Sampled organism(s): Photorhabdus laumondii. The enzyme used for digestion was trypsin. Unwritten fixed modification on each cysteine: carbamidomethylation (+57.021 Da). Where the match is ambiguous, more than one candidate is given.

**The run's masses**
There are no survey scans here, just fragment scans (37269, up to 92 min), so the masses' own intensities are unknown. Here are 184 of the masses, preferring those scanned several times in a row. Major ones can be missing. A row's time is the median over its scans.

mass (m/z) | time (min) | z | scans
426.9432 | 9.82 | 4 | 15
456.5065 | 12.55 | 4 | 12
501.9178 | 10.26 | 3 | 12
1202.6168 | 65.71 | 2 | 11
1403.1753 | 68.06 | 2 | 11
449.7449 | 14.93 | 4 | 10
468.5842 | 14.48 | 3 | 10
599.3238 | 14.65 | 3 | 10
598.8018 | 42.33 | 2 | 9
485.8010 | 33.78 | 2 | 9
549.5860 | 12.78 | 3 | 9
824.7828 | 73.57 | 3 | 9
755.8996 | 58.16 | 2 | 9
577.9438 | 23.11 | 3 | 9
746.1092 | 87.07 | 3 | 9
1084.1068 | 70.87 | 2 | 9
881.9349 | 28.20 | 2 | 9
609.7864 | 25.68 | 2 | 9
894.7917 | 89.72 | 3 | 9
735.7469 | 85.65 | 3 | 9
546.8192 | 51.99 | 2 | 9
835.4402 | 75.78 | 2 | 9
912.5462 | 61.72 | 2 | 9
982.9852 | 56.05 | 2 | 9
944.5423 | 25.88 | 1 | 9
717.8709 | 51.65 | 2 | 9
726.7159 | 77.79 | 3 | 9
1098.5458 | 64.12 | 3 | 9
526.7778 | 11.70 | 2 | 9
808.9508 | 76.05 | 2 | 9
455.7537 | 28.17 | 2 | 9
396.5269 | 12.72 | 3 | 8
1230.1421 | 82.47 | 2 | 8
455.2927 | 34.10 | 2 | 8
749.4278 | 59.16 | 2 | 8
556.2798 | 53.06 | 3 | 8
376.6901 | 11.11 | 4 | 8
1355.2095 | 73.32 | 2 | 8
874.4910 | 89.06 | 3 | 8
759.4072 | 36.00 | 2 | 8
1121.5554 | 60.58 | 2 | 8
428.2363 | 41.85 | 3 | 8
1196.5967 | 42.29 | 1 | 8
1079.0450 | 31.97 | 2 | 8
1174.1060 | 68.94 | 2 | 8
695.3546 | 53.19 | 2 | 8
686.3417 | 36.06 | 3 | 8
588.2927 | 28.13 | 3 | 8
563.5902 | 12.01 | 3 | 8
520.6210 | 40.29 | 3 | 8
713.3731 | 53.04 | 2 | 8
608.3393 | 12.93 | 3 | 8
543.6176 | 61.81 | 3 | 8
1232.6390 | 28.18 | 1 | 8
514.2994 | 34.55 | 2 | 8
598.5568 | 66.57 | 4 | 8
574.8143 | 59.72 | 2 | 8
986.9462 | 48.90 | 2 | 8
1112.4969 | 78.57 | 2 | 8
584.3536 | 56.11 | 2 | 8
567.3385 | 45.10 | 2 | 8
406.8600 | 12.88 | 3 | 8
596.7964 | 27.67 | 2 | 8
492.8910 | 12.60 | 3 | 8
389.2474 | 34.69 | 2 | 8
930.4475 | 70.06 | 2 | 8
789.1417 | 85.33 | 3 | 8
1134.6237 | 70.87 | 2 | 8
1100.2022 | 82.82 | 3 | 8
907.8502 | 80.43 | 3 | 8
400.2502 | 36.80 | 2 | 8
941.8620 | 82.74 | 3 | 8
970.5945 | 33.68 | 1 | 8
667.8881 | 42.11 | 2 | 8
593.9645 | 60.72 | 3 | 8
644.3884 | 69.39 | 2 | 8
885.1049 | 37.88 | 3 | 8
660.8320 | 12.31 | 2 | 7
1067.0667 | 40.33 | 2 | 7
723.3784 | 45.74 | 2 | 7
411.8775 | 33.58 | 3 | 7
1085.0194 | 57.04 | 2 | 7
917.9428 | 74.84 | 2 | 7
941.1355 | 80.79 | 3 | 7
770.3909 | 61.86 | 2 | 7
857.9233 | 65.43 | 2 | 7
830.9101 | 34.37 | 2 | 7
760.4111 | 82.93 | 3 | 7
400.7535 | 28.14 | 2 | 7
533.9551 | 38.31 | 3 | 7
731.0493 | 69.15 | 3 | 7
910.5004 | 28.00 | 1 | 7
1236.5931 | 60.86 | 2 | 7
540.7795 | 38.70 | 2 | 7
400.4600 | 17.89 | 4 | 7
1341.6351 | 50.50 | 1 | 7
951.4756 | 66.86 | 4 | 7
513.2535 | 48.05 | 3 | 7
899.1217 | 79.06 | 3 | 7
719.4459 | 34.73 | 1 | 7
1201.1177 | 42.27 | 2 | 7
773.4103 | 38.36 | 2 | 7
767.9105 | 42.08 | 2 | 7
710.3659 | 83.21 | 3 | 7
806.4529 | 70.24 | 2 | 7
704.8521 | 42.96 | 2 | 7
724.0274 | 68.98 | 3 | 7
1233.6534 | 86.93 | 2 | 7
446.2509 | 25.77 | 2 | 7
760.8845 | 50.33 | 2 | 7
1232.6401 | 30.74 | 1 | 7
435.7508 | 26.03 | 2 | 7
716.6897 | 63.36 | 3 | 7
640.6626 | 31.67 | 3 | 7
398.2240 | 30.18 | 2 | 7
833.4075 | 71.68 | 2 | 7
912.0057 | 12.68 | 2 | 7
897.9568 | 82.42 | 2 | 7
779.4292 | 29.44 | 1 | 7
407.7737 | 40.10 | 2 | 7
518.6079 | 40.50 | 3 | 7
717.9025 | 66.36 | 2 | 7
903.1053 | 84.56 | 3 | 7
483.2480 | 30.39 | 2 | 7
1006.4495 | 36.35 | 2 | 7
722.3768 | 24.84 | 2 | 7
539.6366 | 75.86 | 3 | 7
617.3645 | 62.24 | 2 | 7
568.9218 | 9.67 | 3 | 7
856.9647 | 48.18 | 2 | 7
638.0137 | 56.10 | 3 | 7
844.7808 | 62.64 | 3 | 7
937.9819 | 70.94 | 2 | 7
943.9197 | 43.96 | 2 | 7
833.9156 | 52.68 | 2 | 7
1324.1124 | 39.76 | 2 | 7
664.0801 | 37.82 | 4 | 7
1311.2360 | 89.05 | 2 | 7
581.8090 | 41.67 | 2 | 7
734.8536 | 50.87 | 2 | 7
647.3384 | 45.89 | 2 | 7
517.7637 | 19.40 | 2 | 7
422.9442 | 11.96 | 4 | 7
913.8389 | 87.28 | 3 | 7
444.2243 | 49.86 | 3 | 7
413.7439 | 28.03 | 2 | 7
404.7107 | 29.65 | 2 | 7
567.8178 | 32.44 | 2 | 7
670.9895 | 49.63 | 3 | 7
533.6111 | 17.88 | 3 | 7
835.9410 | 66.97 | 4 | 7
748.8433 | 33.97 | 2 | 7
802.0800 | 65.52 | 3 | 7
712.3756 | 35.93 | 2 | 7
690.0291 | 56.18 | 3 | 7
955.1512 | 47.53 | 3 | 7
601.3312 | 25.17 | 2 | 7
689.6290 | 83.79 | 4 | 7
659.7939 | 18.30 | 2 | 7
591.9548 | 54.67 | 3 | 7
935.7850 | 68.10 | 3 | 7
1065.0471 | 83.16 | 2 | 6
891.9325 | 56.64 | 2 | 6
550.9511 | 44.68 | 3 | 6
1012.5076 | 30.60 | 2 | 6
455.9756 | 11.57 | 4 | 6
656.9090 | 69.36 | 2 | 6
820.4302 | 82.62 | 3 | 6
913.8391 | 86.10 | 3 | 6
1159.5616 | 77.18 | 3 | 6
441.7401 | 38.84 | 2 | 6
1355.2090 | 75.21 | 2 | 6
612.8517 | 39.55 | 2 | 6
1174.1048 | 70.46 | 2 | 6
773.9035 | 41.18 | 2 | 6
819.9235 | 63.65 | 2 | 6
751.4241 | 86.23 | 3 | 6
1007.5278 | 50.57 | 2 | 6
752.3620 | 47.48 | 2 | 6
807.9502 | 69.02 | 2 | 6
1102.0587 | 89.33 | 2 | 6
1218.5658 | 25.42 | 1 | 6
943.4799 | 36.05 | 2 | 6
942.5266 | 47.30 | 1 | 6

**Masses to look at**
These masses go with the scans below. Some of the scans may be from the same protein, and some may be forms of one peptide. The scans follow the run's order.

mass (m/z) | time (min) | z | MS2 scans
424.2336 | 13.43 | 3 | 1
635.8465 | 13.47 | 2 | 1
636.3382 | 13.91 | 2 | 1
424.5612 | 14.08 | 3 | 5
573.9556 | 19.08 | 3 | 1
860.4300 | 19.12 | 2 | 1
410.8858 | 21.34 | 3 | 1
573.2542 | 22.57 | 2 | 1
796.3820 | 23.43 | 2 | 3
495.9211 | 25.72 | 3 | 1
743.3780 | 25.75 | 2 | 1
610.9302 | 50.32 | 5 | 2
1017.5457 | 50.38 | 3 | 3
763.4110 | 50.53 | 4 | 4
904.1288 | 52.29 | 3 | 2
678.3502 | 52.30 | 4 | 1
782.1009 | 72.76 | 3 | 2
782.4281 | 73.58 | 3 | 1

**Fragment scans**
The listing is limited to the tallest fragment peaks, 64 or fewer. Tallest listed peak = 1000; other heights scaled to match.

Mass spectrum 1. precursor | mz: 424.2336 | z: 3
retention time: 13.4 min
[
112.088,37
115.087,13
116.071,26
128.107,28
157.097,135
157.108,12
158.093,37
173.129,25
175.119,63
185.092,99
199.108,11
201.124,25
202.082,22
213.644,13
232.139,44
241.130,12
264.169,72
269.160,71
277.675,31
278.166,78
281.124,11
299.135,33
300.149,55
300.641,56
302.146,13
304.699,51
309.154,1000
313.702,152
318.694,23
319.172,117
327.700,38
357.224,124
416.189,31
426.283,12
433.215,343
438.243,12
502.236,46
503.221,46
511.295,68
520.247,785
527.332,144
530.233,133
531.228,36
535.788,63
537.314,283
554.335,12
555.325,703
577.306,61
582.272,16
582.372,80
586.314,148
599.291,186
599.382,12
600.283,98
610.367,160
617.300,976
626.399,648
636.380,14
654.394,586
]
Identified fragments:
- 175.119: y1 +R
- 232.139: y2 +G
- 319.172: y3 +S
- 433.215: y4 +N
- 520.247: y5 +S
- 617.300: y6 +P
- 309.154: y6^2
- 535.788: y10^2
- 586.314: y11^2 +T
- 201.124: b2 +VT
- 357.224: b3 +R
- 555.325: b5 +PT
- 278.166: b5^2
- 654.394: b6 +V
- 327.700: b6^2
- 157.108: y1-H2O
- 158.093: y1-NH3
- 302.146: y3-NH3
- 416.189: y4-NH3
- 502.236: y5-H2O
- 503.221: y5-NH3
- 599.291: y6-H2O
- 300.149: y6-H2O^2
- 300.641: y6-NH3^2
- 577.306: y11-H2O^2
- 537.314: b5-H2O
- 269.160: b5-H2O^2
- 636.380: b6-H2O
- 318.694: b6-H2O^2
- 173.129: a2
- 527.332: a5
- 626.399: a6
- 157.097: internal-PS-CO
- 185.092: internal-PS
- 199.108: internal-PT
- 202.082: internal-SN
- 281.124: internal-PSN-H2O
- 299.135: internal-PSN
- 112.088: imm. R-NH3
Best candidate: VTRPTVPSNSGR
Conf.: secure, 99%
Close rivals: none in contention
From: Protein HflK (hflK, A0A6L9JV87)

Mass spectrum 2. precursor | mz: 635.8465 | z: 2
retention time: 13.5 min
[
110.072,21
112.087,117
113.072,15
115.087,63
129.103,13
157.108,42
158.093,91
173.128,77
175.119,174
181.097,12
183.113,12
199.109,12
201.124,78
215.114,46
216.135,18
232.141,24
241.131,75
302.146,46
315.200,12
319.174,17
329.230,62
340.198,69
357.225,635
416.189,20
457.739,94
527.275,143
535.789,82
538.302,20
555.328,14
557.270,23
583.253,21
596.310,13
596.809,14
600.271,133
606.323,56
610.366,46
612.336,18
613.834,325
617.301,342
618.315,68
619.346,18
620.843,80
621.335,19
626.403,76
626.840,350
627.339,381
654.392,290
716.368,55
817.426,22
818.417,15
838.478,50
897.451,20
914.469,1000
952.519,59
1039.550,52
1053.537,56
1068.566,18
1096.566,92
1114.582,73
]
Same neutral mass as scan 1, in a different charge state and at about the same time. Recurring here: scan 1's b3, b5, b6, y1, y2, y3, y6 and y10^2.
Identified fragments:
- 175.119: y1 +R
- 232.141: y2 +G
- 319.174: y3 +S
- 617.301: y6 +PSN
- 716.368: y7 +V
- 914.469: y9 +PT
- 457.739: y9^2
- 535.789: y10^2 +R
- 201.124: b2 +VT
- 357.225: b3 +R
- 555.328: b5 +PT
- 654.392: b6 +V
- 838.478: b8 +PS
- 952.519: b9 +N
- 1039.550: b10 +S
- 1096.566: b11 +G
- 157.108: y1-H2O
- 158.093: y1-NH3
- 215.114: y2-NH3
- 302.146: y3-NH3
- 416.189: y4-NH3
- 600.271: y6-NH3
- 897.451: y9-NH3
- 1053.537: y10-NH3
- 527.275: y10-NH3^2
- 183.113: b2-H2O
- 340.198: b3-NH3
- 538.302: b5-NH3
- 173.128: a2
- 329.230: a3
- 626.403: a6
- 1068.566: a11
- 626.840: precursor-H2O^2
- 627.339: precursor-NH3^2
- 181.097: internal-PT-H2O
- 199.109: internal-PT
- 596.310: internal-PTVPSN
- 112.087: imm. R-NH3
Best candidate: VTRPTVPSNSGR
Conf.: secure, 99%
Close rivals: none in contention
From: Protein HflK (hflK, A0A6L9JV87)

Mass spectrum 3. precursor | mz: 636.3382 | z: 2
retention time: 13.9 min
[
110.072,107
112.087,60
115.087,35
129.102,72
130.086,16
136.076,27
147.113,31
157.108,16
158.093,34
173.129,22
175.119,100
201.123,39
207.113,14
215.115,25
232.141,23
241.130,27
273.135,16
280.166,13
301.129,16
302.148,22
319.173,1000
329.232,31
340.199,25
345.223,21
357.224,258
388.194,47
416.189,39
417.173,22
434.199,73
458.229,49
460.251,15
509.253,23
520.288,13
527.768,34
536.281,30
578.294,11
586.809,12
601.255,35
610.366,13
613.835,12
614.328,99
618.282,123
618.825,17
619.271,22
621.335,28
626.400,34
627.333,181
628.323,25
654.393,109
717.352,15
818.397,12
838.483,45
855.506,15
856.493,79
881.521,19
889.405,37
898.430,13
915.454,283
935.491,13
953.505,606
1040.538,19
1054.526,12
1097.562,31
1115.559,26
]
Against scan 1, the neutral mass is about 0.98 Da heavier. The peaks in common include that scan's b2, b3, b6, y1, y2 and y3. Shifted by that mass, divided by the ion's charge: that scan's y4 to 434.199, y6 to 618.282, y10^2 to 536.281, y11^2 to 586.809.
Identified fragments:
- 175.119: y1 +R
- 232.141: y2 +G
- 319.173: y3 +S
- 434.199: y4 +N(deam)
- 618.282: y6 +PS
- 717.352: y7 +V
- 818.397: y8 +T
- 915.454: y9 +P
- 458.229: y9^2
- 536.281: y10^2 +R
- 586.809: y11^2 +T
- 201.123: b2 +VT
- 357.224: b3 +R
- 654.393: b6 +PTV
- 838.483: b8 +PS
- 953.505: b9 +N(deam)
- 1040.538: b10 +S
- 1097.562: b11 +G
- 157.108: y1-H2O
- 158.093: y1-NH3
- 215.115: y2-NH3
- 302.148: y3-NH3
- 416.189: y4-H2O
- 417.173: y4-NH3
- 601.255: y6-NH3
- 301.129: y6-NH3^2
- 898.430: y9-NH3
- 1054.526: y10-NH3
- 527.768: y10-NH3^2
- 578.294: y11-NH3^2
- 340.199: b3-NH3
- 935.491: b9-H2O
- 173.129: a2
- 329.232: a3
- 626.400: a6
- 627.333: precursor-H2O^2
- 112.087: imm. R-NH3
Best candidate: VTRPTVPSN(deam)SGR
Conf.: secure, 99%
Close rivals: none in contention
From: Protein HflK (hflK, A0A6L9JV87)

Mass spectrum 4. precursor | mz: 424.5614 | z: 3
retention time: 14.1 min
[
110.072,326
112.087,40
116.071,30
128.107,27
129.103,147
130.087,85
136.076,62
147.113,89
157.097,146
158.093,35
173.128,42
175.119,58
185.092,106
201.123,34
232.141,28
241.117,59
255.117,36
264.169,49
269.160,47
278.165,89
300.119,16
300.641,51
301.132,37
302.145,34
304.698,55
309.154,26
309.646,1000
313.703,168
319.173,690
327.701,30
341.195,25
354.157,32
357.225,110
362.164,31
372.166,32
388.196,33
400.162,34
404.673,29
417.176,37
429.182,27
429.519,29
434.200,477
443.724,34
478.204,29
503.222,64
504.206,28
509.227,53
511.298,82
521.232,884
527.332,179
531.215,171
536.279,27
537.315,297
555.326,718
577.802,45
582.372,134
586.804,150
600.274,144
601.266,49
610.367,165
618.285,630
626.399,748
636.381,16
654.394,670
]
The same neutral mass as scan 3, at another charge and at about the same time. Recurring here: scan 3's b6, y1, y2, y3, y4, y6, y10^2 and y11^2.
Identified fragments:
- 175.119: y1 +R
- 232.141: y2 +G
- 319.173: y3 +S
- 434.200: y4 +N(deam)
- 521.232: y5 +S
- 618.285: y6 +P
- 309.646: y6^2
- 536.279: y10^2
- 586.804: y11^2 +T
- 201.123: b2 +VT
- 357.225: b3 +R
- 555.326: b5 +PT
- 278.165: b5^2
- 654.394: b6 +V
- 327.701: b6^2
- 158.093: y1-NH3
- 302.145: y3-NH3
- 417.176: y4-NH3
- 503.222: y5-H2O
- 504.206: y5-NH3
- 600.274: y6-H2O
- 300.641: y6-H2O^2
- 301.132: y6-NH3^2
- 577.802: y11-H2O^2
- 537.315: b5-H2O
- 269.160: b5-H2O^2
- 636.381: b6-H2O
- 173.128: a2
- 527.332: a5
- 626.399: a6
- 157.097: internal-PS-CO
- 185.092: internal-PS
- 300.119: internal-PSN(deam)
- 112.087: imm. R-NH3
Best candidate: VTRPTVPSN(deam)SGR
Conf.: probable, 90%
Close rivals: none in contention
From: Protein HflK (hflK, A0A6L9JV87)

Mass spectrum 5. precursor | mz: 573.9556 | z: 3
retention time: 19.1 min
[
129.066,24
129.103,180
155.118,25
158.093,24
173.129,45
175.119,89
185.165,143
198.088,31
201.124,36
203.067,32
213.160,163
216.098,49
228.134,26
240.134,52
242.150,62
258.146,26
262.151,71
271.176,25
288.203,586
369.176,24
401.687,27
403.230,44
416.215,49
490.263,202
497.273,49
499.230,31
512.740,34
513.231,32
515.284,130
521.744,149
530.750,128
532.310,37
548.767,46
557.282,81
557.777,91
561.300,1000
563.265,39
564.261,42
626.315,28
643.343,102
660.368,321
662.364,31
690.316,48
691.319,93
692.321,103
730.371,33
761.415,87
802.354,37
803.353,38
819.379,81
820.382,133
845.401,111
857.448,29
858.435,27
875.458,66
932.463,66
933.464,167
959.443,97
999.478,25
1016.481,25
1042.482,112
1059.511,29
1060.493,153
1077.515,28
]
Identified fragments:
- 175.119: y1 +R
- 288.203: y2 +L
- 403.230: y3 +D
- 490.263: y4 +S
- 561.300: y5 +A
- 660.368: y6 +V
- 761.415: y7 +T
- 875.458: y8 +N
- 1077.515: y10 +SD
- 258.146: b2 +KE
- 416.215: b4 +GT
- 515.284: b5 +V
- 643.343: b6 +Q
- 730.371: b7 +S
- 845.401: b8 +D
- 959.443: b9 +N
- 1060.493: b10 +T
- 530.750: b10^2
- 271.176: y2-NH3
- 857.448: y8-H2O
- 858.435: y8-NH3
- 1059.511: y10-H2O
- 240.134: b2-H2O
- 497.273: b5-H2O
- 626.315: b6-NH3
- 1042.482: b10-H2O
- 521.744: b10-H2O^2
- 173.129: internal-TV-CO
- 198.088: internal-QS-H2O
- 201.124: internal-TV
- 203.067: internal-SD
- 216.098: internal-QS
- 228.134: internal-VQ
Best candidate: KEGTVQSDNTVASDLR
Conf.: secure, 99%
Close rivals: none in contention
From: Protein HflK (hflK, A0A6L9JV87)

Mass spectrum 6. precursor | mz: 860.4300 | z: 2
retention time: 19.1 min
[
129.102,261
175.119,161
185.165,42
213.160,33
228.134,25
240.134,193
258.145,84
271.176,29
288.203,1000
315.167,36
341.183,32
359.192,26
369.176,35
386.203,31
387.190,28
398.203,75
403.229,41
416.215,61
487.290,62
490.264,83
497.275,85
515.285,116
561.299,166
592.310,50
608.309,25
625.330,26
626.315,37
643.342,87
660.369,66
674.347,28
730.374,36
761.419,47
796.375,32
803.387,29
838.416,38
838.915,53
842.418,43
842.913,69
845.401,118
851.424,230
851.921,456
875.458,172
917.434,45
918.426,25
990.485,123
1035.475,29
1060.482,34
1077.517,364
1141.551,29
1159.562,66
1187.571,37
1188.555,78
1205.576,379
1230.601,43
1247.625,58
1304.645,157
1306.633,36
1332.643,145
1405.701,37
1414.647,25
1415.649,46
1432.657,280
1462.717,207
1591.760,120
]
The same neutral mass as scan 5, at another charge and at about the same time. The peaks in common include that scan's y2, y3, y4, y5, y6, y7, y8 and y10.
Identified fragments:
- 175.119: y1 +R
- 288.203: y2 +L
- 403.229: y3 +D
- 490.264: y4 +S
- 561.299: y5 +A
- 660.369: y6 +V
- 761.419: y7 +T
- 875.458: y8 +N
- 990.485: y9 +D
- 1077.517: y10 +S
- 1205.576: y11 +Q
- 1304.645: y12 +V
- 1405.701: y13 +T
- 1462.717: y14 +G
- 1591.760: y15 +E
- 796.375: y15^2
- 258.145: b2 +KE
- 315.167: b3 +G
- 416.215: b4 +T
- 515.285: b5 +V
- 643.342: b6 +Q
- 730.374: b7 +S
- 845.401: b8 +D
- 1060.482: b10 +NT
- 1159.562: b11 +V
- 1230.601: b12 +A
- 1432.657: b14 +SD
- 271.176: y2-NH3
- 386.203: y3-NH3
- 1187.571: y11-H2O
- 1188.555: y11-NH3
- 240.134: b2-H2O
- 398.203: b4-H2O
- 497.275: b5-H2O
- 625.330: b6-H2O
- 626.315: b6-NH3
- 1141.551: b11-H2O
- 1414.647: b14-H2O
- 487.290: a5
- 851.424: precursor-H2O^2
- 851.921: precursor-NH3^2
- 228.134: internal-VQ
- 359.192: internal-TVAS
- 387.190: internal-EGTV
Best candidate: KEGTVQSDNTVASDLR
Conf.: secure, 99%
Close rivals: none in contention
From: Protein HflK (hflK, A0A6L9JV87)

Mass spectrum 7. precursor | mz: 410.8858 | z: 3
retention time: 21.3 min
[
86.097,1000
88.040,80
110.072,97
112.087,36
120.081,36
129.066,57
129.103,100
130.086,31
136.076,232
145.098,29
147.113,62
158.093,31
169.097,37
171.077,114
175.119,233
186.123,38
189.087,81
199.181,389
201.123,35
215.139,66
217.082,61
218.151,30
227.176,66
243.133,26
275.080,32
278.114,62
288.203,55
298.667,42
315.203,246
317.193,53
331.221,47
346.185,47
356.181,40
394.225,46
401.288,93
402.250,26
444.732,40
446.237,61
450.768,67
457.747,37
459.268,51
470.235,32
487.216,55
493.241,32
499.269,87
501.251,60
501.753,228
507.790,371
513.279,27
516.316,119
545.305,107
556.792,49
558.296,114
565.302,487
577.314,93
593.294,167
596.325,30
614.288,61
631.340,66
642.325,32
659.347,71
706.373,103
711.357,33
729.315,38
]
Identified fragments:
- 175.119: y1 +R
- 288.203: y2 +I
- 401.288: y3 +I
- 516.316: y4 +D
- 631.340: y5 +N(deam)
- 394.225: y6^2 +R
- 450.768: y7^2 +L
- 507.790: y8^2 +N
- 565.302: y9^2 +D
- 217.082: b2 +TD
- 158.093: y1-NH3
- 556.792: y9-NH3^2
- 189.087: a2
- 199.181: internal-II-CO
- 227.176: internal-II
- 499.269: internal-DNLR
- 86.097: imm. L/I
- 88.040: imm. D
- 112.087: imm. R-NH3
Best candidate: TDNLRN(deam)DIIR
Conf.: secure, 99%
Close rivals: none in contention
From: Protein HflK (hflK, A0A6L9JV87)

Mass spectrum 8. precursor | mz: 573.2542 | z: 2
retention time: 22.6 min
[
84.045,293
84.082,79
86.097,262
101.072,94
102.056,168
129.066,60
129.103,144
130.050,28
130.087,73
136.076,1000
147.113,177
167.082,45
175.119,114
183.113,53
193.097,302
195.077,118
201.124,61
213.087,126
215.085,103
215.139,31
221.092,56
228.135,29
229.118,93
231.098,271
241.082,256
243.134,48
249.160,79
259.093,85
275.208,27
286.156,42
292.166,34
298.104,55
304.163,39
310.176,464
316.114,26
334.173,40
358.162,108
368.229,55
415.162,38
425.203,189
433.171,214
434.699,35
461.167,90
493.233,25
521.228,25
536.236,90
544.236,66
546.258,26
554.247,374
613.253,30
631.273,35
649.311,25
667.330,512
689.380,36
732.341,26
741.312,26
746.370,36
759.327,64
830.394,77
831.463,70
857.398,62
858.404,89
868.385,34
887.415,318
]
Identified fragments:
- 147.113: y1 +K
- 310.176: y2 +Y
- 425.203: y3 +D
- 554.247: y4 +E
- 667.330: y5 +I
- 830.394: y6 +Y
- 887.415: y7 +G
- 259.093: b2 +EE
- 316.114: b3 +G
- 129.103: y1-H2O
- 130.087: y1-NH3
- 292.166: y2-H2O
- 536.236: y4-H2O
- 241.082: b2-H2O
- 298.104: b3-H2O
- 461.167: b4-H2O
- 102.056: a1
- 231.098: a2
- 193.097: internal-GY-CO
- 215.139: internal-IE-CO
- 221.092: internal-GY
- 243.134: internal-IE
- 334.173: internal-GYI
- 358.162: internal-IED
- 521.228: internal-YIED
- 84.045: imm. E-H2O
- 84.082: imm. K-NH3
- 86.097: imm. L/I
- 136.076: imm. Y
Best candidate: EEGYIEDYK
Conf.: secure, 99%
Close rivals: none in contention
From: Small ribosomal subunit protein uS8 (rpsH, Q7MYG5)

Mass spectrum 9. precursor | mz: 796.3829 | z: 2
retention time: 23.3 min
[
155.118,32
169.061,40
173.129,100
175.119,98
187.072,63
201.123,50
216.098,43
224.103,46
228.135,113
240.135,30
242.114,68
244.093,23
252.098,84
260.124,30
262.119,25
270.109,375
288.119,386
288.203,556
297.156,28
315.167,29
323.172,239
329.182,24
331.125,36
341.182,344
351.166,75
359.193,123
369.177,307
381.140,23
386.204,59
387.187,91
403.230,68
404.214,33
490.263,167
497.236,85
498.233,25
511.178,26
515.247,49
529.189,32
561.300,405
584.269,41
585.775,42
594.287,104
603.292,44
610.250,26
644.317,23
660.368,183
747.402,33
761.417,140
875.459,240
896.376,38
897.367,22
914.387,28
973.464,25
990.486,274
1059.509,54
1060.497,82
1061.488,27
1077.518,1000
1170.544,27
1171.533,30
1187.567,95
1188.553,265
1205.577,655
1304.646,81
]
Relative to scan 5, this peptide measures about 128.09 Da lighter. Shared peaks include that scan's y2, y3, y4, y5, y6, y7, y8 and y10. Moved by the same mass: scan 5's b4 to 288.119 (b3 here), b5 to 387.187 (b4 here), b6 to 515.247 (b5 here).
Identified fragments:
- 175.119: y1 +R
- 288.203: y2 +L
- 403.230: y3 +D
- 490.263: y4 +S
- 561.300: y5 +A
- 660.368: y6 +V
- 761.417: y7 +T
- 875.459: y8 +N
- 990.486: y9 +D
- 1077.518: y10 +S
- 1205.577: y11 +Q
- 603.292: y11^2
- 1304.646: y12 +V
- 187.072: b2 +EG
- 288.119: b3 +T
- 387.187: b4 +V
- 515.247: b5 +Q
- 386.204: y3-NH3
- 973.464: y9-NH3
- 1059.509: y10-H2O
- 1060.497: y10-NH3
- 1187.567: y11-H2O
- 1188.553: y11-NH3
- 594.287: y11-H2O^2
- 644.317: y12-NH3^2
- 169.061: b2-H2O
- 270.109: b3-H2O
- 369.177: b4-H2O
- 497.236: b5-H2O
- 584.269: b6-H2O
- 914.387: b9-H2O
- 1171.533: b12-H2O
- 260.124: a3
- 359.193: a4
- 173.129: internal-TV-CO
- 201.123: internal-TV
- 216.098: internal-QS
- 228.135: internal-VQ
- 297.156: internal-VQS-H2O
- 315.167: internal-VQS
- 329.182: internal-TVQ
- 331.125: internal-QSD
- 498.233: b5-H2O M+1
- 1061.488: y10-NH3 M+1
Best candidate: EGTVQSDNTVASDLR
Conf.: secure, 99%
Close rivals: none in contention
From: Protein HflK (hflK, A0A6L9JV87)

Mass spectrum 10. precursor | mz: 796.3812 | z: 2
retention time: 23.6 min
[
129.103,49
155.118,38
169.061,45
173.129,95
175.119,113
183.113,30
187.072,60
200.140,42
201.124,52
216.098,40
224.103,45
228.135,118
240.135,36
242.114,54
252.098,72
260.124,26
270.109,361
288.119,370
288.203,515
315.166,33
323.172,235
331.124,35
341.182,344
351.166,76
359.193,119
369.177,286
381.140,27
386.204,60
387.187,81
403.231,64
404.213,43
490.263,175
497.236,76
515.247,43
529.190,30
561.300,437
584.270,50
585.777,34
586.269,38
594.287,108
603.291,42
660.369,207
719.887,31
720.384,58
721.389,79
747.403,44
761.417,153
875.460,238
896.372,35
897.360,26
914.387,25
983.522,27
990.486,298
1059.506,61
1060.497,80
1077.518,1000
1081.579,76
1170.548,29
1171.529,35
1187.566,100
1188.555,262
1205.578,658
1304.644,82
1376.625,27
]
Same precursor as scan 9 and at about the same time. Shared peaks include scan 9's y6, y7, y8, y9, y10, y11, y11^2 and y12.
Identified fragments:
- 175.119: y1 +R
- 288.203: y2 +L
- 403.231: y3 +D
- 490.263: y4 +S
- 561.300: y5 +A
- 660.369: y6 +V
- 761.417: y7 +T
- 875.460: y8 +N
- 990.486: y9 +D
- 1077.518: y10 +S
- 1205.578: y11 +Q
- 603.291: y11^2
- 1304.644: y12 +V
- 187.072: b2 +EG
- 288.119: b3 +T
- 387.187: b4 +V
- 515.247: b5 +Q
- 386.204: y3-NH3
- 1059.506: y10-H2O
- 1060.497: y10-NH3
- 1187.566: y11-H2O
- 1188.555: y11-NH3
- 594.287: y11-H2O^2
- 169.061: b2-H2O
- 270.109: b3-H2O
- 369.177: b4-H2O
- 497.236: b5-H2O
- 584.270: b6-H2O
- 914.387: b9-H2O
- 1171.529: b12-H2O
- 260.124: a3
- 359.193: a4
- 173.129: internal-TV-CO
- 183.113: internal-TV-H2O
- 200.140: internal-VQ-CO
- 201.124: internal-TV
- 216.098: internal-QS
- 228.135: internal-VQ
- 315.166: internal-VQS
- 331.124: internal-QSD
Best candidate: EGTVQSDNTVASDLR
Conf.: secure, 99%
Close rivals: none in contention
From: Protein HflK (hflK, A0A6L9JV87)

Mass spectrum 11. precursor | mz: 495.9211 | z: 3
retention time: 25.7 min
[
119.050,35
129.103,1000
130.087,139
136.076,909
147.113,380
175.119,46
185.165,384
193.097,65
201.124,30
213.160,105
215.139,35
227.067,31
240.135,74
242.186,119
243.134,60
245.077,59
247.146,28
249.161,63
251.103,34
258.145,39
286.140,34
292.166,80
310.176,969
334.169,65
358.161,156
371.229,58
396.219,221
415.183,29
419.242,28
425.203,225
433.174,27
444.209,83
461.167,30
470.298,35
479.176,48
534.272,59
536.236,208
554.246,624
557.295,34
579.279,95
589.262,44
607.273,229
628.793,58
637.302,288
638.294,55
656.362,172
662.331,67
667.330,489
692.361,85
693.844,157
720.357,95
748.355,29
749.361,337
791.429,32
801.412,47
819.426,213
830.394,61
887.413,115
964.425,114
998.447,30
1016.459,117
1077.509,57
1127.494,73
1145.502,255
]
Against scan 8, this peptide measures about 340.25 Da heavier. Recurring here: scan 8's y1, y2, y3, y4, y5, y6 and y7. Moved by the same mass: that scan's b3 to 656.362 (b6 here).
Identified fragments:
- 147.113: y1 +K
- 310.176: y2 +Y
- 425.203: y3 +D
- 554.246: y4 +E
- 667.330: y5 +I
- 334.169: y5^2
- 830.394: y6 +Y
- 887.413: y7 +G
- 444.209: y7^2
- 1016.459: y8 +E
- 1145.502: y9 +E
- 637.302: y10^2 +K
- 693.844: y11^2 +L
- 213.160: b2 +VL
- 470.298: b4 +KE
- 656.362: b6 +EG
- 819.426: b7 +Y
- 129.103: y1-H2O
- 130.087: y1-NH3
- 292.166: y2-H2O
- 536.236: y4-H2O
- 998.447: y8-H2O
- 1127.494: y9-H2O
- 628.793: y10-NH3^2
- 801.412: b7-H2O
- 185.165: a2
- 791.429: a7
- 215.139: internal-IE-CO
- 227.067: internal-ED-H2O
- 240.135: internal-KE-H2O
- 242.186: internal-LK
- 243.134: internal-IE
- 245.077: internal-ED
- 258.145: internal-KE
- 358.161: internal-IED
- 371.229: internal-LKE
- 479.176: internal-EEGY
- 136.076: imm. Y
Best candidate: VLKEEGYIEDYK
Conf.: secure, 99%
Close rivals: none in contention
From: Small ribosomal subunit protein uS8 (rpsH, Q7MYG5)

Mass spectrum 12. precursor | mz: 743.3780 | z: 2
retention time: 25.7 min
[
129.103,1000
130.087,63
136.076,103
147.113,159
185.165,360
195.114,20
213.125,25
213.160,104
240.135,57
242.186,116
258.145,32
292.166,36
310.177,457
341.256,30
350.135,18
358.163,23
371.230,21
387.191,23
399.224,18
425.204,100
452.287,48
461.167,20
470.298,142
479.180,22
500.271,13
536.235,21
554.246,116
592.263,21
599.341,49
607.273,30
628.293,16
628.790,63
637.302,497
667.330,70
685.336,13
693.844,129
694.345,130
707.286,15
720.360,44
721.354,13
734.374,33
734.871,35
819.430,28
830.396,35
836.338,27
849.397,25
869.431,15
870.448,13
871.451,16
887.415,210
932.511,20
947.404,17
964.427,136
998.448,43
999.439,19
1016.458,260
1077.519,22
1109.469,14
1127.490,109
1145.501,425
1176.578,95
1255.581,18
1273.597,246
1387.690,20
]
Same neutral mass as scan 11, at another charge and at about the same time. Shared peaks include scan 11's y4, y5, y6, y7, y8, y9, y10^2 and y11^2.
Identified fragments:
- 147.113: y1 +K
- 310.177: y2 +Y
- 425.204: y3 +D
- 554.246: y4 +E
- 667.330: y5 +I
- 830.396: y6 +Y
- 887.415: y7 +G
- 1016.458: y8 +E
- 1145.501: y9 +E
- 1273.597: y10 +K
- 637.302: y10^2
- 693.844: y11^2 +L
- 213.160: b2 +VL
- 341.256: b3 +K
- 470.298: b4 +E
- 599.341: b5 +E
- 819.430: b7 +GY
- 932.511: b8 +I
- 1176.578: b10 +ED
- 129.103: y1-H2O
- 130.087: y1-NH3
- 292.166: y2-H2O
- 536.235: y4-H2O
- 998.448: y8-H2O
- 999.439: y8-NH3
- 1127.490: y9-H2O
- 1255.581: y10-H2O
- 628.293: y10-H2O^2
- 628.790: y10-NH3^2
- 685.336: y11-NH3^2
- 452.287: b4-H2O
- 185.165: a2
- 734.374: precursor-H2O^2
- 734.871: precursor-NH3^2
- 240.135: internal-KE-H2O
- 242.186: internal-LK
- 258.145: internal-KE
- 350.135: internal-EGY
- 358.163: internal-IED
- 371.230: internal-LKE
- 387.191: internal-KEE
- 479.180: internal-EEGY
- 500.271: internal-LKEE
- 136.076: imm. Y
- 694.345: y11^2 M+1
Best candidate: VLKEEGYIEDYK
Conf.: secure, 99%
Close rivals: none in contention
From: Small ribosomal subunit protein uS8 (rpsH, Q7MYG5)

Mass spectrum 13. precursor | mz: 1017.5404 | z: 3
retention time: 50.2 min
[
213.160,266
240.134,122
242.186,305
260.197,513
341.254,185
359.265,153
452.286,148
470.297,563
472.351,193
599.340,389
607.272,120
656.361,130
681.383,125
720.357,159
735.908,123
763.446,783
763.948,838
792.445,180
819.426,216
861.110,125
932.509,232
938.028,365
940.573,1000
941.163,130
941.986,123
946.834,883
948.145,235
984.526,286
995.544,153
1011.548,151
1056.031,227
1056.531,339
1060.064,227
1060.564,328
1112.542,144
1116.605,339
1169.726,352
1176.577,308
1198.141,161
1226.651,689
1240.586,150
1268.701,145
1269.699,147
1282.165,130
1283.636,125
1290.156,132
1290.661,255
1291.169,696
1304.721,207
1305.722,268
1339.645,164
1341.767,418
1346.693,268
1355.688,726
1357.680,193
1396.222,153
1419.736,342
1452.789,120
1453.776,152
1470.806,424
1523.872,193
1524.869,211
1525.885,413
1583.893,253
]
Relative to scan 11, the neutral mass is about 1564.86 Da heavier. Recurring here: that scan's b2, b4, b6 and b7. Shifted by that mass, divided by the ion's charge: scan 11's y5^2 to 1116.605 (y19^2 here), y7^2 to 1226.651 (y21^2 here), y10^2 to 1419.736 (y24^2 here).
Identified fragments:
- 260.197: y2 +LK
- 359.265: y3 +V
- 472.351: y4 +L
- 940.573: y8
- 1169.726: y10 +TK
- 1341.767: y12 +GD
- 1470.806: y13 +E
- 735.908: y13^2
- 1583.893: y14 +I
- 792.445: y14^2
- 938.028: y16^2 +YK
- 995.544: y17^2 +D
- 1060.064: y18^2 +E
- 1116.605: y19^2 +I
- 1198.141: y20^2 +Y
- 1226.651: y21^2 +G
- 1291.169: y22^2 +E
- 1355.688: y23^2 +E
- 1419.736: y24^2 +K
- 946.834: y24^3
- 984.526: y25^3 +L
- 213.160: b2 +VL
- 341.254: b3 +K
- 470.297: b4 +E
- 599.340: b5 +E
- 656.361: b6 +G
- 819.426: b7 +Y
- 932.509: b8 +I
- 1176.577: b10 +ED
- 1339.645: b11 +Y
- 1056.031: b18^2
- 1290.156: b22^2
- 1346.693: b23^2 +L
- 1396.222: b24^2 +V
- 242.186: y2-H2O
- 1453.776: y13-NH3
- 1282.165: y22-H2O^2
- 452.286: b4-H2O
- 1011.548: precursor-H2O^3
- 681.383: internal-PELELV
- 1056.531: b18^2 M+1
- 1060.564: y18^2 M+1
- 1290.661: b22^2 M+1
Best candidate: VLKEEGYIEDYKIEGDTKPELELVLK
Conf.: probable, 90%
Close rivals: none in contention
From: Small ribosomal subunit protein uS8 (rpsH, Q7MYG5)

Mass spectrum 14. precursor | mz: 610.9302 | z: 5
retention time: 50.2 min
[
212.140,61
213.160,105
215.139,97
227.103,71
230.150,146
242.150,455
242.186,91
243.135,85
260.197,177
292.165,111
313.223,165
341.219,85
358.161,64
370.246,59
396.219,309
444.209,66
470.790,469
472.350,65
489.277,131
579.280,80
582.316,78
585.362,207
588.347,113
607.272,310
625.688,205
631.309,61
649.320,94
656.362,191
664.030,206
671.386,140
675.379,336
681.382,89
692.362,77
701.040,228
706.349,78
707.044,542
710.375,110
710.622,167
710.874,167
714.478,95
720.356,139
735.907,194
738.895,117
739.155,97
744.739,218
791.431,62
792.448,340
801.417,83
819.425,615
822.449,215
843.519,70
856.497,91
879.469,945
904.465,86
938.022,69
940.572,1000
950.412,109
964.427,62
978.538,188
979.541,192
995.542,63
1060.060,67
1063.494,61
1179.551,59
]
Same neutral mass as scan 13, in a different charge state and at about the same time. The peaks in common include that scan's y2, y4, y8, y13^2, y14^2, y16^2, y17^2 and y18^2.
Identified fragments:
- 260.197: y2 +LK
- 472.350: y4 +LV
- 714.478: y6 +LE
- 843.519: y7 +E
- 940.572: y8 +P
- 470.790: y8^2
- 585.362: y10^2 +TK
- 671.386: y12^2 +GD
- 735.907: y13^2 +E
- 792.448: y14^2 +I
- 856.497: y15^2 +K
- 938.022: y16^2 +Y
- 625.688: y16^3
- 995.542: y17^2 +D
- 664.030: y17^3
- 1060.060: y18^2 +E
- 707.044: y18^3
- 744.739: y19^3 +I
- 213.160: b2 +VL
- 656.362: b6
- 819.425: b7 +Y
- 242.186: y2-H2O
- 582.316: b5-NH3
- 801.417: b7-H2O
- 791.431: a7
- 212.140: internal-TK-H2O
- 215.139: internal-IE-CO
- 227.103: internal-PE
- 230.150: internal-TK
- 243.135: internal-IE
- 292.165: internal-YK
- 358.161: internal-IED
- 444.209: internal-KEEG
- 681.382: internal-PELELV
Best candidate: VLKEEGYIEDYKIEGDTKPELELVLK
Conf.: secure, 99%
Close rivals: none in contention
From: Small ribosomal subunit protein uS8 (rpsH, Q7MYG5)
Likely interfering peptide: AGLVGFSVSNLR [z=2] - b3 242.150, b4 341.219, y4 489.277, y5 588.347, y6 675.379, y7 822.449, y8 879.469, y9 978.538

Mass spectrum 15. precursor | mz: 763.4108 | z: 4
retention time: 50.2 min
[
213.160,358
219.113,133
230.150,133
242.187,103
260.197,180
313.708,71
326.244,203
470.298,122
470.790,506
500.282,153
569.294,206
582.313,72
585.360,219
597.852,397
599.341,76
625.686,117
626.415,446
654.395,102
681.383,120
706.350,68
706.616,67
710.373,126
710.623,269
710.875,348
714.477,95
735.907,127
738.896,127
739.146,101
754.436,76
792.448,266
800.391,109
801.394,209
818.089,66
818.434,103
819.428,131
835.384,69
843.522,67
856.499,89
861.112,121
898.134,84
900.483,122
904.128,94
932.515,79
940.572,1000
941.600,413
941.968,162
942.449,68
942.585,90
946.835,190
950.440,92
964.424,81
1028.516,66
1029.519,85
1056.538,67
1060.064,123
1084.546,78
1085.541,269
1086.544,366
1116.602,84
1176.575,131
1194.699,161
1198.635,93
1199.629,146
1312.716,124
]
Same neutral mass as scan 14, at another charge and at about the same time. The peaks in common include that scan's y8, y8^2, y10^2, y13^2, y14^2, y15^2, y16^3 and y18^2.
Identified fragments:
- 260.197: y2 +LK
- 714.477: y6
- 843.522: y7 +E
- 940.572: y8 +P
- 470.790: y8^2
- 585.360: y10^2 +TK
- 735.907: y13^2 +EGD
- 792.448: y14^2 +I
- 856.499: y15^2 +K
- 625.686: y16^3 +Y
- 1060.064: y18^2 +ED
- 1116.602: y19^2 +I
- 861.112: y22^3 +EGY
- 904.128: y23^3 +E
- 946.835: y24^3 +K
- 710.373: y24^4
- 213.160: b2 +VL
- 470.298: b4 +KE
- 599.341: b5 +E
- 819.428: b7 +GY
- 932.515: b8 +I
- 1176.575: b10 +ED
- 898.134: b23^3
- 242.187: y2-H2O
- 582.313: b5-NH3
- 230.150: internal-TK
- 681.383: internal-PELELV
- 710.623: y24^4 M+1
- 710.875: y24^4 M+2
Best candidate: VLKEEGYIEDYKIEGDTKPELELVLK
Conf.: secure, 99%
Close rivals: none in contention
From: Small ribosomal subunit protein uS8 (rpsH, Q7MYG5)
Likely interfering peptide: VILIGNLGQDPEVR [z=2] - b3 326.244, y4 500.282, y7 800.391, y10 1084.546

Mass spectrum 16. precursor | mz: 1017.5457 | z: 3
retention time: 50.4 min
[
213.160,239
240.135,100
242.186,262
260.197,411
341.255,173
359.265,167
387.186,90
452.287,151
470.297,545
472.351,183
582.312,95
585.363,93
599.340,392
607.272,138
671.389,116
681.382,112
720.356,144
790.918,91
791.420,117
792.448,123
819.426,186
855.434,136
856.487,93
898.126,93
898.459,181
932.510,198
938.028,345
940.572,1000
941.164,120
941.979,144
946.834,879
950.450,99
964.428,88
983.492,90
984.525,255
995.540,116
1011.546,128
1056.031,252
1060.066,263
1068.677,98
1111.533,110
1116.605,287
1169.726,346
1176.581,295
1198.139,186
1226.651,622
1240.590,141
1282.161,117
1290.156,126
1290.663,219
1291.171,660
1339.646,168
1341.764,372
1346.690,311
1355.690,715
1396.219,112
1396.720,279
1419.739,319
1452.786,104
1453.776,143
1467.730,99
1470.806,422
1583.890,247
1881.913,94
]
The same neutral mass as scan 14, at another charge and at about the same time. Recurring here: scan 14's y4, y8, y10^2, y12^2, y14^2, y16^2, y17^2 and y18^2.
Identified fragments:
- 260.197: y2 +LK
- 359.265: y3 +V
- 472.351: y4 +L
- 940.572: y8
- 1068.677: y9 +K
- 1169.726: y10 +T
- 585.363: y10^2
- 1341.764: y12 +GD
- 671.389: y12^2
- 1470.806: y13 +E
- 1583.890: y14 +I
- 792.448: y14^2
- 938.028: y16^2 +YK
- 995.540: y17^2 +D
- 1060.066: y18^2 +E
- 1116.605: y19^2 +I
- 1198.139: y20^2 +Y
- 1226.651: y21^2 +G
- 1291.171: y22^2 +E
- 1355.690: y23^2 +E
- 1419.739: y24^2 +K
- 946.834: y24^3
- 984.525: y25^3 +L
- 213.160: b2 +VL
- 341.255: b3 +K
- 470.297: b4 +E
- 599.340: b5 +E
- 819.426: b7 +GY
- 932.510: b8 +I
- 1176.581: b10 +ED
- 1339.646: b11 +Y
- 1467.730: b12 +K
- 790.918: b13^2 +I
- 855.434: b14^2 +E
- 1881.913: b16 +GD
- 1056.031: b18^2 +TK
- 1346.690: b23^2
- 1396.219: b24^2 +V
- 242.186: y2-H2O
- 1453.776: y13-NH3
- 1282.161: y22-H2O^2
- 452.287: b4-H2O
- 582.312: b5-NH3
- 791.420: a7
- 1011.546: precursor-H2O^3
- 387.186: internal-KEE
- 681.382: internal-PELELV
- 1396.720: b24^2 M+1
Best candidate: VLKEEGYIEDYKIEGDTKPELELVLK
Conf.: secure, 99%
Close rivals: none in contention
From: Small ribosomal subunit protein uS8 (rpsH, Q7MYG5)

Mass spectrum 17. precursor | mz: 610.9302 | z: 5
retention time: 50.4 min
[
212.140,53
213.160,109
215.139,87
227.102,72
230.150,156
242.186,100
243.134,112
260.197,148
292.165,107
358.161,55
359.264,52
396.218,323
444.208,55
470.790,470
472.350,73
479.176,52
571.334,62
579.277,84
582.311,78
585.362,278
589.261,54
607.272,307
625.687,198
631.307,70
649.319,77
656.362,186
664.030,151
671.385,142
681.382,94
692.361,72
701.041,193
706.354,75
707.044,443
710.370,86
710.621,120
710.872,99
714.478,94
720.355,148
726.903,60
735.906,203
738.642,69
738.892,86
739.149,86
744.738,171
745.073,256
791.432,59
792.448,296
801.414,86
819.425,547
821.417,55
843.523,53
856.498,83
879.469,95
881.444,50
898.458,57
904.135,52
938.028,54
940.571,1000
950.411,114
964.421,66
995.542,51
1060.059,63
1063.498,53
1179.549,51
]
Same precursor as scan 14 and at about the same time. Shared peaks include that scan's y15^2, y16^2, y16^3, y17^2, y17^3, y18^2, y18^3 and y19^3.
Identified fragments:
- 260.197: y2 +LK
- 359.264: y3 +V
- 472.350: y4 +L
- 714.478: y6 +LE
- 843.523: y7 +E
- 940.571: y8 +P
- 470.790: y8^2
- 585.362: y10^2 +TK
- 671.385: y12^2 +GD
- 735.906: y13^2 +E
- 792.448: y14^2 +I
- 856.498: y15^2 +K
- 571.334: y15^3
- 938.028: y16^2 +Y
- 625.687: y16^3
- 995.542: y17^2 +D
- 664.030: y17^3
- 1060.059: y18^2 +E
- 707.044: y18^3
- 744.738: y19^3 +I
- 904.135: y23^3
- 213.160: b2 +VL
- 656.362: b6
- 819.425: b7 +Y
- 242.186: y2-H2O
- 726.903: y13-H2O^2
- 582.311: b5-NH3
- 801.414: b7-H2O
- 791.432: a7
- 212.140: internal-TK-H2O
- 215.139: internal-IE-CO
- 227.102: internal-PE
- 230.150: internal-TK
- 243.134: internal-IE
- 292.165: internal-YK
- 358.161: internal-IED
- 444.208: internal-KEEG
- 479.176: internal-EEGY
- 681.382: internal-PELELV
- 745.073: y19^3 M+1
Best candidate: VLKEEGYIEDYKIEGDTKPELELVLK
Conf.: secure, 99%
Close rivals: none in contention
From: Small ribosomal subunit protein uS8 (rpsH, Q7MYG5)

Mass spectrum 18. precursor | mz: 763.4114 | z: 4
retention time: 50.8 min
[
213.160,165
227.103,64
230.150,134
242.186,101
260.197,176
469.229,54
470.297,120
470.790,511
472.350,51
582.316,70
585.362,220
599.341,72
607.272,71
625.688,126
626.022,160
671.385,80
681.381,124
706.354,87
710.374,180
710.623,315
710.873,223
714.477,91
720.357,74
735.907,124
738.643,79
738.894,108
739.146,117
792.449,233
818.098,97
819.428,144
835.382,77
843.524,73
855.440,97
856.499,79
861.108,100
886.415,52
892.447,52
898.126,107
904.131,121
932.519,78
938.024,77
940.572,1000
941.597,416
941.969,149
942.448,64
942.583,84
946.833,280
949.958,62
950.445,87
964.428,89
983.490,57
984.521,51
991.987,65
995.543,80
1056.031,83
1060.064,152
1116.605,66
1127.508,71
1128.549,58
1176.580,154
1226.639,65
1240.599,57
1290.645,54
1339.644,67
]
The same neutral mass as scan 16, in a different charge state and at about the same time. Recurring here: that scan's y14^2, y16^2, y17^2, y18^2, y19^2, y21^2, y24^3 and y25^3.
Identified fragments:
- 260.197: y2 +LK
- 472.350: y4 +LV
- 714.477: y6 +LE
- 843.524: y7 +E
- 940.572: y8 +P
- 470.790: y8^2
- 585.362: y10^2 +TK
- 671.385: y12^2 +GD
- 735.907: y13^2 +E
- 792.449: y14^2 +I
- 856.499: y15^2 +K
- 938.024: y16^2 +Y
- 625.688: y16^3
- 995.543: y17^2 +D
- 1060.064: y18^2 +E
- 1116.605: y19^2 +I
- 1226.639: y21^2 +GY
- 818.098: y21^3
- 861.108: y22^3 +E
- 904.131: y23^3 +E
- 946.833: y24^3 +K
- 710.374: y24^4
- 984.521: y25^3 +L
- 738.643: y25^4
- 213.160: b2 +VL
- 470.297: b4 +KE
- 599.341: b5 +E
- 819.428: b7 +GY
- 1176.580: b10 +IED
- 1339.644: b11 +Y
- 855.440: b14^2 +KIE
- 991.987: b17^2 +GDT
- 1056.031: b18^2 +K
- 898.126: b23^3
- 242.186: y2-H2O
- 582.316: b5-NH3
- 227.103: internal-PE
- 230.150: internal-TK
- 469.229: internal-PELE
- 681.381: internal-PELELV
- 626.022: y16^3 M+1
- 710.623: y24^4 M+1
- 710.873: y24^4 M+2
- 738.894: y25^4 M+1
- 739.146: y25^4 M+2
Best candidate: VLKEEGYIEDYKIEGDTKPELELVLK
Conf.: secure, 99%
Close rivals: none in contention
From: Small ribosomal subunit protein uS8 (rpsH, Q7MYG5)

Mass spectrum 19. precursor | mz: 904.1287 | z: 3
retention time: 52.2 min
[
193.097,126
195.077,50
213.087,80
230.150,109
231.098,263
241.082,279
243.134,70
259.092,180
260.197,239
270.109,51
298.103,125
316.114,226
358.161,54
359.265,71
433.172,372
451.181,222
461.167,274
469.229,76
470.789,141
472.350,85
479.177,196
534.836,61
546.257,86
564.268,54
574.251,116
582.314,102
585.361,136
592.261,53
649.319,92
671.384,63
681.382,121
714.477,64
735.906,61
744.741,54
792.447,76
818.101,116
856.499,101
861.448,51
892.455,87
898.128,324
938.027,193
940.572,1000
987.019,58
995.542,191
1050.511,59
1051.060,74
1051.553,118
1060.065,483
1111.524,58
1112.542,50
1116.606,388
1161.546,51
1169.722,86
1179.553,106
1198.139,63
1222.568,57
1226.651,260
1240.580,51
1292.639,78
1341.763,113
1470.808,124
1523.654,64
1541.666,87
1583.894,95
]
Against scan 13, the neutral mass is about 340.24 Da lighter. The peaks in common include that scan's y14, y14^2, y16^2, y17^2, y18^2, y19^2, y20^2 and y21^2. Moved by the same mass: that scan's b8 to 592.261 (b5 here).
Identified fragments:
- 260.197: y2 +LK
- 359.265: y3 +V
- 472.350: y4 +L
- 714.477: y6 +LE
- 940.572: y8 +PE
- 470.789: y8^2
- 534.836: y9^2 +K
- 1169.722: y10 +T
- 585.361: y10^2
- 1341.763: y12 +GD
- 671.384: y12^2
- 1470.808: y13 +E
- 735.906: y13^2
- 1583.894: y14 +I
- 792.447: y14^2
- 856.499: y15^2 +K
- 938.027: y16^2 +Y
- 995.542: y17^2 +D
- 1060.065: y18^2 +E
- 1116.606: y19^2 +I
- 1198.139: y20^2 +Y
- 1226.651: y21^2 +G
- 818.101: y21^3
- 259.092: b2 +EE
- 316.114: b3 +G
- 479.177: b4 +Y
- 592.261: b5 +I
- 1240.580: b10
- 1541.666: b13 +EGD
- 987.019: y17-NH3^2
- 1051.060: y18-H2O^2
- 1051.553: y18-NH3^2
- 241.082: b2-H2O
- 298.103: b3-H2O
- 461.167: b4-H2O
- 574.251: b5-H2O
- 1222.568: b10-H2O
- 1523.654: b13-H2O
- 231.098: a2
- 451.181: a4
- 564.268: a5
- 898.128: precursor-H2O^3
- 230.150: internal-TK
- 243.134: internal-IE
- 358.161: internal-IED
- 469.229: internal-PELE
- 582.314: internal-PELEL
- 681.382: internal-PELELV
Best candidate: EEGYIEDYKIEGDTKPELELVLK
Conf.: secure, 99%
Close rivals: none in contention
From: Small ribosomal subunit protein uS8 (rpsH, Q7MYG5)

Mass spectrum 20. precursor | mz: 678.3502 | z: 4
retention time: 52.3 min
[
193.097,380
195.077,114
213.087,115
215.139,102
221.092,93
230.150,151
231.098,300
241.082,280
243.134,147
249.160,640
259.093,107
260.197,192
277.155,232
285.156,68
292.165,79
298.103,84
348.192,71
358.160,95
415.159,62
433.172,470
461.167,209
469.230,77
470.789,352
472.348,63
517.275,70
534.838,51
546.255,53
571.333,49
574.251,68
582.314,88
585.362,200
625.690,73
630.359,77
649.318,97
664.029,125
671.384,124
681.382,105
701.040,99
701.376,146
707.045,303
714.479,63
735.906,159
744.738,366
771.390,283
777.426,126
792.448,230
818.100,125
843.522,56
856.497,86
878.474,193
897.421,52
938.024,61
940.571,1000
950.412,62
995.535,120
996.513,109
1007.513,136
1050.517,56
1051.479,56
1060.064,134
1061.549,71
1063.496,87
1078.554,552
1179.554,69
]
The same neutral mass as scan 19, in a different charge state and at about the same time. Recurring here: that scan's y12^2, y13^2, y14^2, y15^2, y16^2, y17^2, y18^2 and y21^3.
Identified fragments:
- 260.197: y2 +LK
- 472.348: y4 +LV
- 714.479: y6 +LE
- 843.522: y7 +E
- 940.571: y8 +P
- 470.789: y8^2
- 534.838: y9^2 +K
- 585.362: y10^2 +T
- 671.384: y12^2 +GD
- 735.906: y13^2 +E
- 792.448: y14^2 +I
- 856.497: y15^2 +K
- 571.333: y15^3
- 938.024: y16^2 +Y
- 625.690: y16^3
- 995.535: y17^2 +D
- 664.029: y17^3
- 1060.064: y18^2 +E
- 707.045: y18^3
- 744.738: y19^3 +I
- 818.100: y21^3 +GY
- 259.093: b2 +EE
- 241.082: b2-H2O
- 298.103: b3-H2O
- 461.167: b4-H2O
- 574.251: b5-H2O
- 231.098: a2
- 193.097: internal-GY-CO
- 215.139: internal-IE-CO
- 221.092: internal-GY
- 230.150: internal-TK
- 243.134: internal-IE
- 292.165: internal-YK
- 358.160: internal-IED
- 469.230: internal-PELE
- 582.314: internal-PELEL
- 681.382: internal-PELELV
Best candidate: EEGYIEDYKIEGDTKPELELVLK
Conf.: secure, 99%
Close rivals: none in contention
From: Small ribosomal subunit protein uS8 (rpsH, Q7MYG5)
Likely interfering peptide: YIAETFLENVR [z=2] - b2 277.155, b3 348.192, y4 517.275, y5 630.359, y6 777.426, y7 878.474, y8 1007.513, y9 1078.554

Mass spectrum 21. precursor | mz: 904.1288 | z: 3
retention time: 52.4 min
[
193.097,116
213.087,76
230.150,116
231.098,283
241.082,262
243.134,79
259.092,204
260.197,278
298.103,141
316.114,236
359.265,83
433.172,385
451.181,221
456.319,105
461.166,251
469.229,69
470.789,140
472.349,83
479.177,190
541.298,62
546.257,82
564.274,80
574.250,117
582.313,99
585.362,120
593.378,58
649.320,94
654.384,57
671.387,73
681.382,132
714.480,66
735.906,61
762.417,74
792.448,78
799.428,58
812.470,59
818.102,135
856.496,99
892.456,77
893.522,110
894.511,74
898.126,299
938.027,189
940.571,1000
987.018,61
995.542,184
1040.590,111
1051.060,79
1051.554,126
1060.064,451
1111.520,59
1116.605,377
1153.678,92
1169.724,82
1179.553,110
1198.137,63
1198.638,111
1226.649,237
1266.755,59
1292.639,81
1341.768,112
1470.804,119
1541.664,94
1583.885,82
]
The same precursor as scan 19 and at about the same time. Recurring here: that scan's y15^2, y16^2, y17^2, y18^2, y19^2, y20^2, y21^2 and y21^3.
Identified fragments:
- 260.197: y2 +LK
- 359.265: y3 +V
- 472.349: y4 +L
- 714.480: y6 +LE
- 940.571: y8 +PE
- 470.789: y8^2
- 1169.724: y10 +TK
- 585.362: y10^2
- 1341.768: y12 +GD
- 671.387: y12^2
- 1470.804: y13 +E
- 735.906: y13^2
- 1583.885: y14 +I
- 792.448: y14^2
- 856.496: y15^2 +K
- 938.027: y16^2 +Y
- 995.542: y17^2 +D
- 1060.064: y18^2 +E
- 1116.605: y19^2 +I
- 1198.137: y20^2 +Y
- 1226.649: y21^2 +G
- 818.102: y21^3
- 259.092: b2 +EE
- 316.114: b3 +G
- 479.177: b4 +Y
- 1541.664: b13
- 1051.060: y18-H2O^2
- 1051.554: y18-NH3^2
- 241.082: b2-H2O
- 298.103: b3-H2O
- 461.166: b4-H2O
- 574.250: b5-H2O
- 231.098: a2
- 451.181: a4
- 898.126: precursor-H2O^3
- 230.150: internal-TK
- 243.134: internal-IE
- 469.229: internal-PELE
- 582.313: internal-PELEL
- 681.382: internal-PELELV
- 1198.638: y20^2 M+1
Best candidate: EEGYIEDYKIEGDTKPELELVLK
Conf.: secure, 99%
Close rivals: none in contention
From: Small ribosomal subunit protein uS8 (rpsH, Q7MYG5)

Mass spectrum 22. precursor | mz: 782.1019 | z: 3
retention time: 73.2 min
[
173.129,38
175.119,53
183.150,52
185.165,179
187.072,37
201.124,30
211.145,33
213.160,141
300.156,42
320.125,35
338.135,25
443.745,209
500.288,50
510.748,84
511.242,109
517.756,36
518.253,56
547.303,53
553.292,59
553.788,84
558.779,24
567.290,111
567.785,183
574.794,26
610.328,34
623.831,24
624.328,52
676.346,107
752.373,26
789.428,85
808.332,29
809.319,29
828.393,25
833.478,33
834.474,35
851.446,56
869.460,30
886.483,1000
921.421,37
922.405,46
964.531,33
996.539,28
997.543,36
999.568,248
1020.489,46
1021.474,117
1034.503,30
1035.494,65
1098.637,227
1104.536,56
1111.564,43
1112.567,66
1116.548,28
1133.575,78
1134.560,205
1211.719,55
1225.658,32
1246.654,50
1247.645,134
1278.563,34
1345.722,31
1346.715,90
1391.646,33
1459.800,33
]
Identified fragments:
- 175.119: y1 +R
- 547.303: y4 +QML
- 676.346: y5 +E
- 789.428: y6 +L
- 886.483: y7 +P
- 443.745: y7^2
- 999.568: y8 +L
- 500.288: y8^2
- 1098.637: y9 +V
- 1211.719: y10 +L
- 213.160: b2 +VI
- 1020.489: b9
- 510.748: b9^2
- 1133.575: b10 +L
- 567.290: b10^2
- 1246.654: b11 +L
- 623.831: b11^2
- 1345.722: b12 +V
- 869.460: y7-NH3
- 1116.548: b10-NH3
- 558.779: b10-NH3^2
- 185.165: a2
- 183.150: internal-LP-CO
- 211.145: internal-LP
Best candidate: VIVNDHNNNLLVLPLEQMLR
Conf.: secure, 99%
Close rivals: none in contention
From: Protein HflK (hflK, A0A6L9JV87)

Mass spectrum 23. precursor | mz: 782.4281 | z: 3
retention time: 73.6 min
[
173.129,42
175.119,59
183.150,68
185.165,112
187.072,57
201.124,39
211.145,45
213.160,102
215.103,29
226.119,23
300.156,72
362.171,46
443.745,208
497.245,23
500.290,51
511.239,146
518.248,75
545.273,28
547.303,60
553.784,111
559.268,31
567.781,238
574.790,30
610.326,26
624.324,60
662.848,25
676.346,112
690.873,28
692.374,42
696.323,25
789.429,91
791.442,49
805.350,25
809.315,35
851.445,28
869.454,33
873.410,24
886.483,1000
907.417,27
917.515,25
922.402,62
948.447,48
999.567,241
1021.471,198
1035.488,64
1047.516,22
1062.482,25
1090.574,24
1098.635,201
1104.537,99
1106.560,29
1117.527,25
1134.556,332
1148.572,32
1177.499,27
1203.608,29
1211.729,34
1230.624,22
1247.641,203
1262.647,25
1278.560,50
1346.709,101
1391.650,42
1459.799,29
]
Identified fragments:
- 175.119: y1 +R
- 547.303: y4 +QML
- 676.346: y5 +E
- 789.429: y6 +L
- 886.483: y7 +P
- 443.745: y7^2
- 999.567: y8 +L
- 500.290: y8^2
- 1098.635: y9 +V
- 1211.729: y10 +L
- 213.160: b2 +VI
- 1021.471: b9
- 511.239: b9^2
- 1134.556: b10 +L
- 567.781: b10^2
- 1247.641: b11 +L
- 624.324: b11^2
- 1346.709: b12 +V
- 1459.799: b13 +L
- 869.454: y7-NH3
- 1117.527: b10-NH3
- 559.268: b10-NH3^2
- 1230.624: b11-NH3
- 185.165: a2
- 1106.560: a10
- 183.150: internal-LP-CO
- 211.145: internal-LP
- 215.103: internal-VN(deam)
Best candidate: VIVN(deam)DHNNNLLVLPLEQMLR
Conf.: outside chance, 35%
Close rivals: VIVNDHN(deam)NNLLVLPLEQMLR (outside chance, 35%); VIVNDHNN(deam)NLLVLPLEQMLR (outside chance, 25%)
Same sequence; the site is what is uncertain.
From: Protein HflK (hflK, A0A6L9JV87)

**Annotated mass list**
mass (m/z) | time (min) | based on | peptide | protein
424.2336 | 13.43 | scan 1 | VTRPTVPSNSGR | hflK
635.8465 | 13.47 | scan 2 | VTRPTVPSNSGR | hflK
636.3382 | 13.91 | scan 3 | VTRPTVPSN(deam)SGR | hflK
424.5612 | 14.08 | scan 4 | VTRPTVPSN(deam)SGR | hflK
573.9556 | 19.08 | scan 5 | KEGTVQSDNTVASDLR | hflK
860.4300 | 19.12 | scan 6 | KEGTVQSDNTVASDLR | hflK
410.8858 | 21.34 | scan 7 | TDNLRN(deam)DIIR | hflK
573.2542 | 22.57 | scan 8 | EEGYIEDYK | rpsH
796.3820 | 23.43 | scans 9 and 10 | EGTVQSDNTVASDLR | hflK
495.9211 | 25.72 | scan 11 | VLKEEGYIEDYK | rpsH
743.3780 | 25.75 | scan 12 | VLKEEGYIEDYK | rpsH
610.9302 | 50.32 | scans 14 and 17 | VLKEEGYIEDYKIEGDTKPELELVLK | rpsH
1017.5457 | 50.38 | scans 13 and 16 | VLKEEGYIEDYKIEGDTKPELELVLK | rpsH
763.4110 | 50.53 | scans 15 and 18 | VLKEEGYIEDYKIEGDTKPELELVLK | rpsH
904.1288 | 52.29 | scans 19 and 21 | EEGYIEDYKIEGDTKPELELVLK | rpsH
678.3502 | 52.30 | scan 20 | EEGYIEDYKIEGDTKPELELVLK | rpsH
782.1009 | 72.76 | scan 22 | VIVNDHNNNLLVLPLEQMLR | hflK
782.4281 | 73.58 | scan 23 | VIVN(deam)DHNNNLLVLPLEQMLR (site uncertain) | hflK

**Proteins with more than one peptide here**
- Scans 1, 2, 3, 4, 5, 6, 7, 9, 10, 22 and 23: 5 peptides of Protein HflK (hflK, A0A6L9JV87). These scans cover residues 333-352, 360-387 and 394-403 of its 406 residues.
- Scans 8, 11, 12, 13, 14, 15, 16, 17, 18, 19, 20 and 21: 4 peptides of Small ribosomal subunit protein uS8 (rpsH, Q7MYG5). These scans cover residues 39-64 of its 130 residues.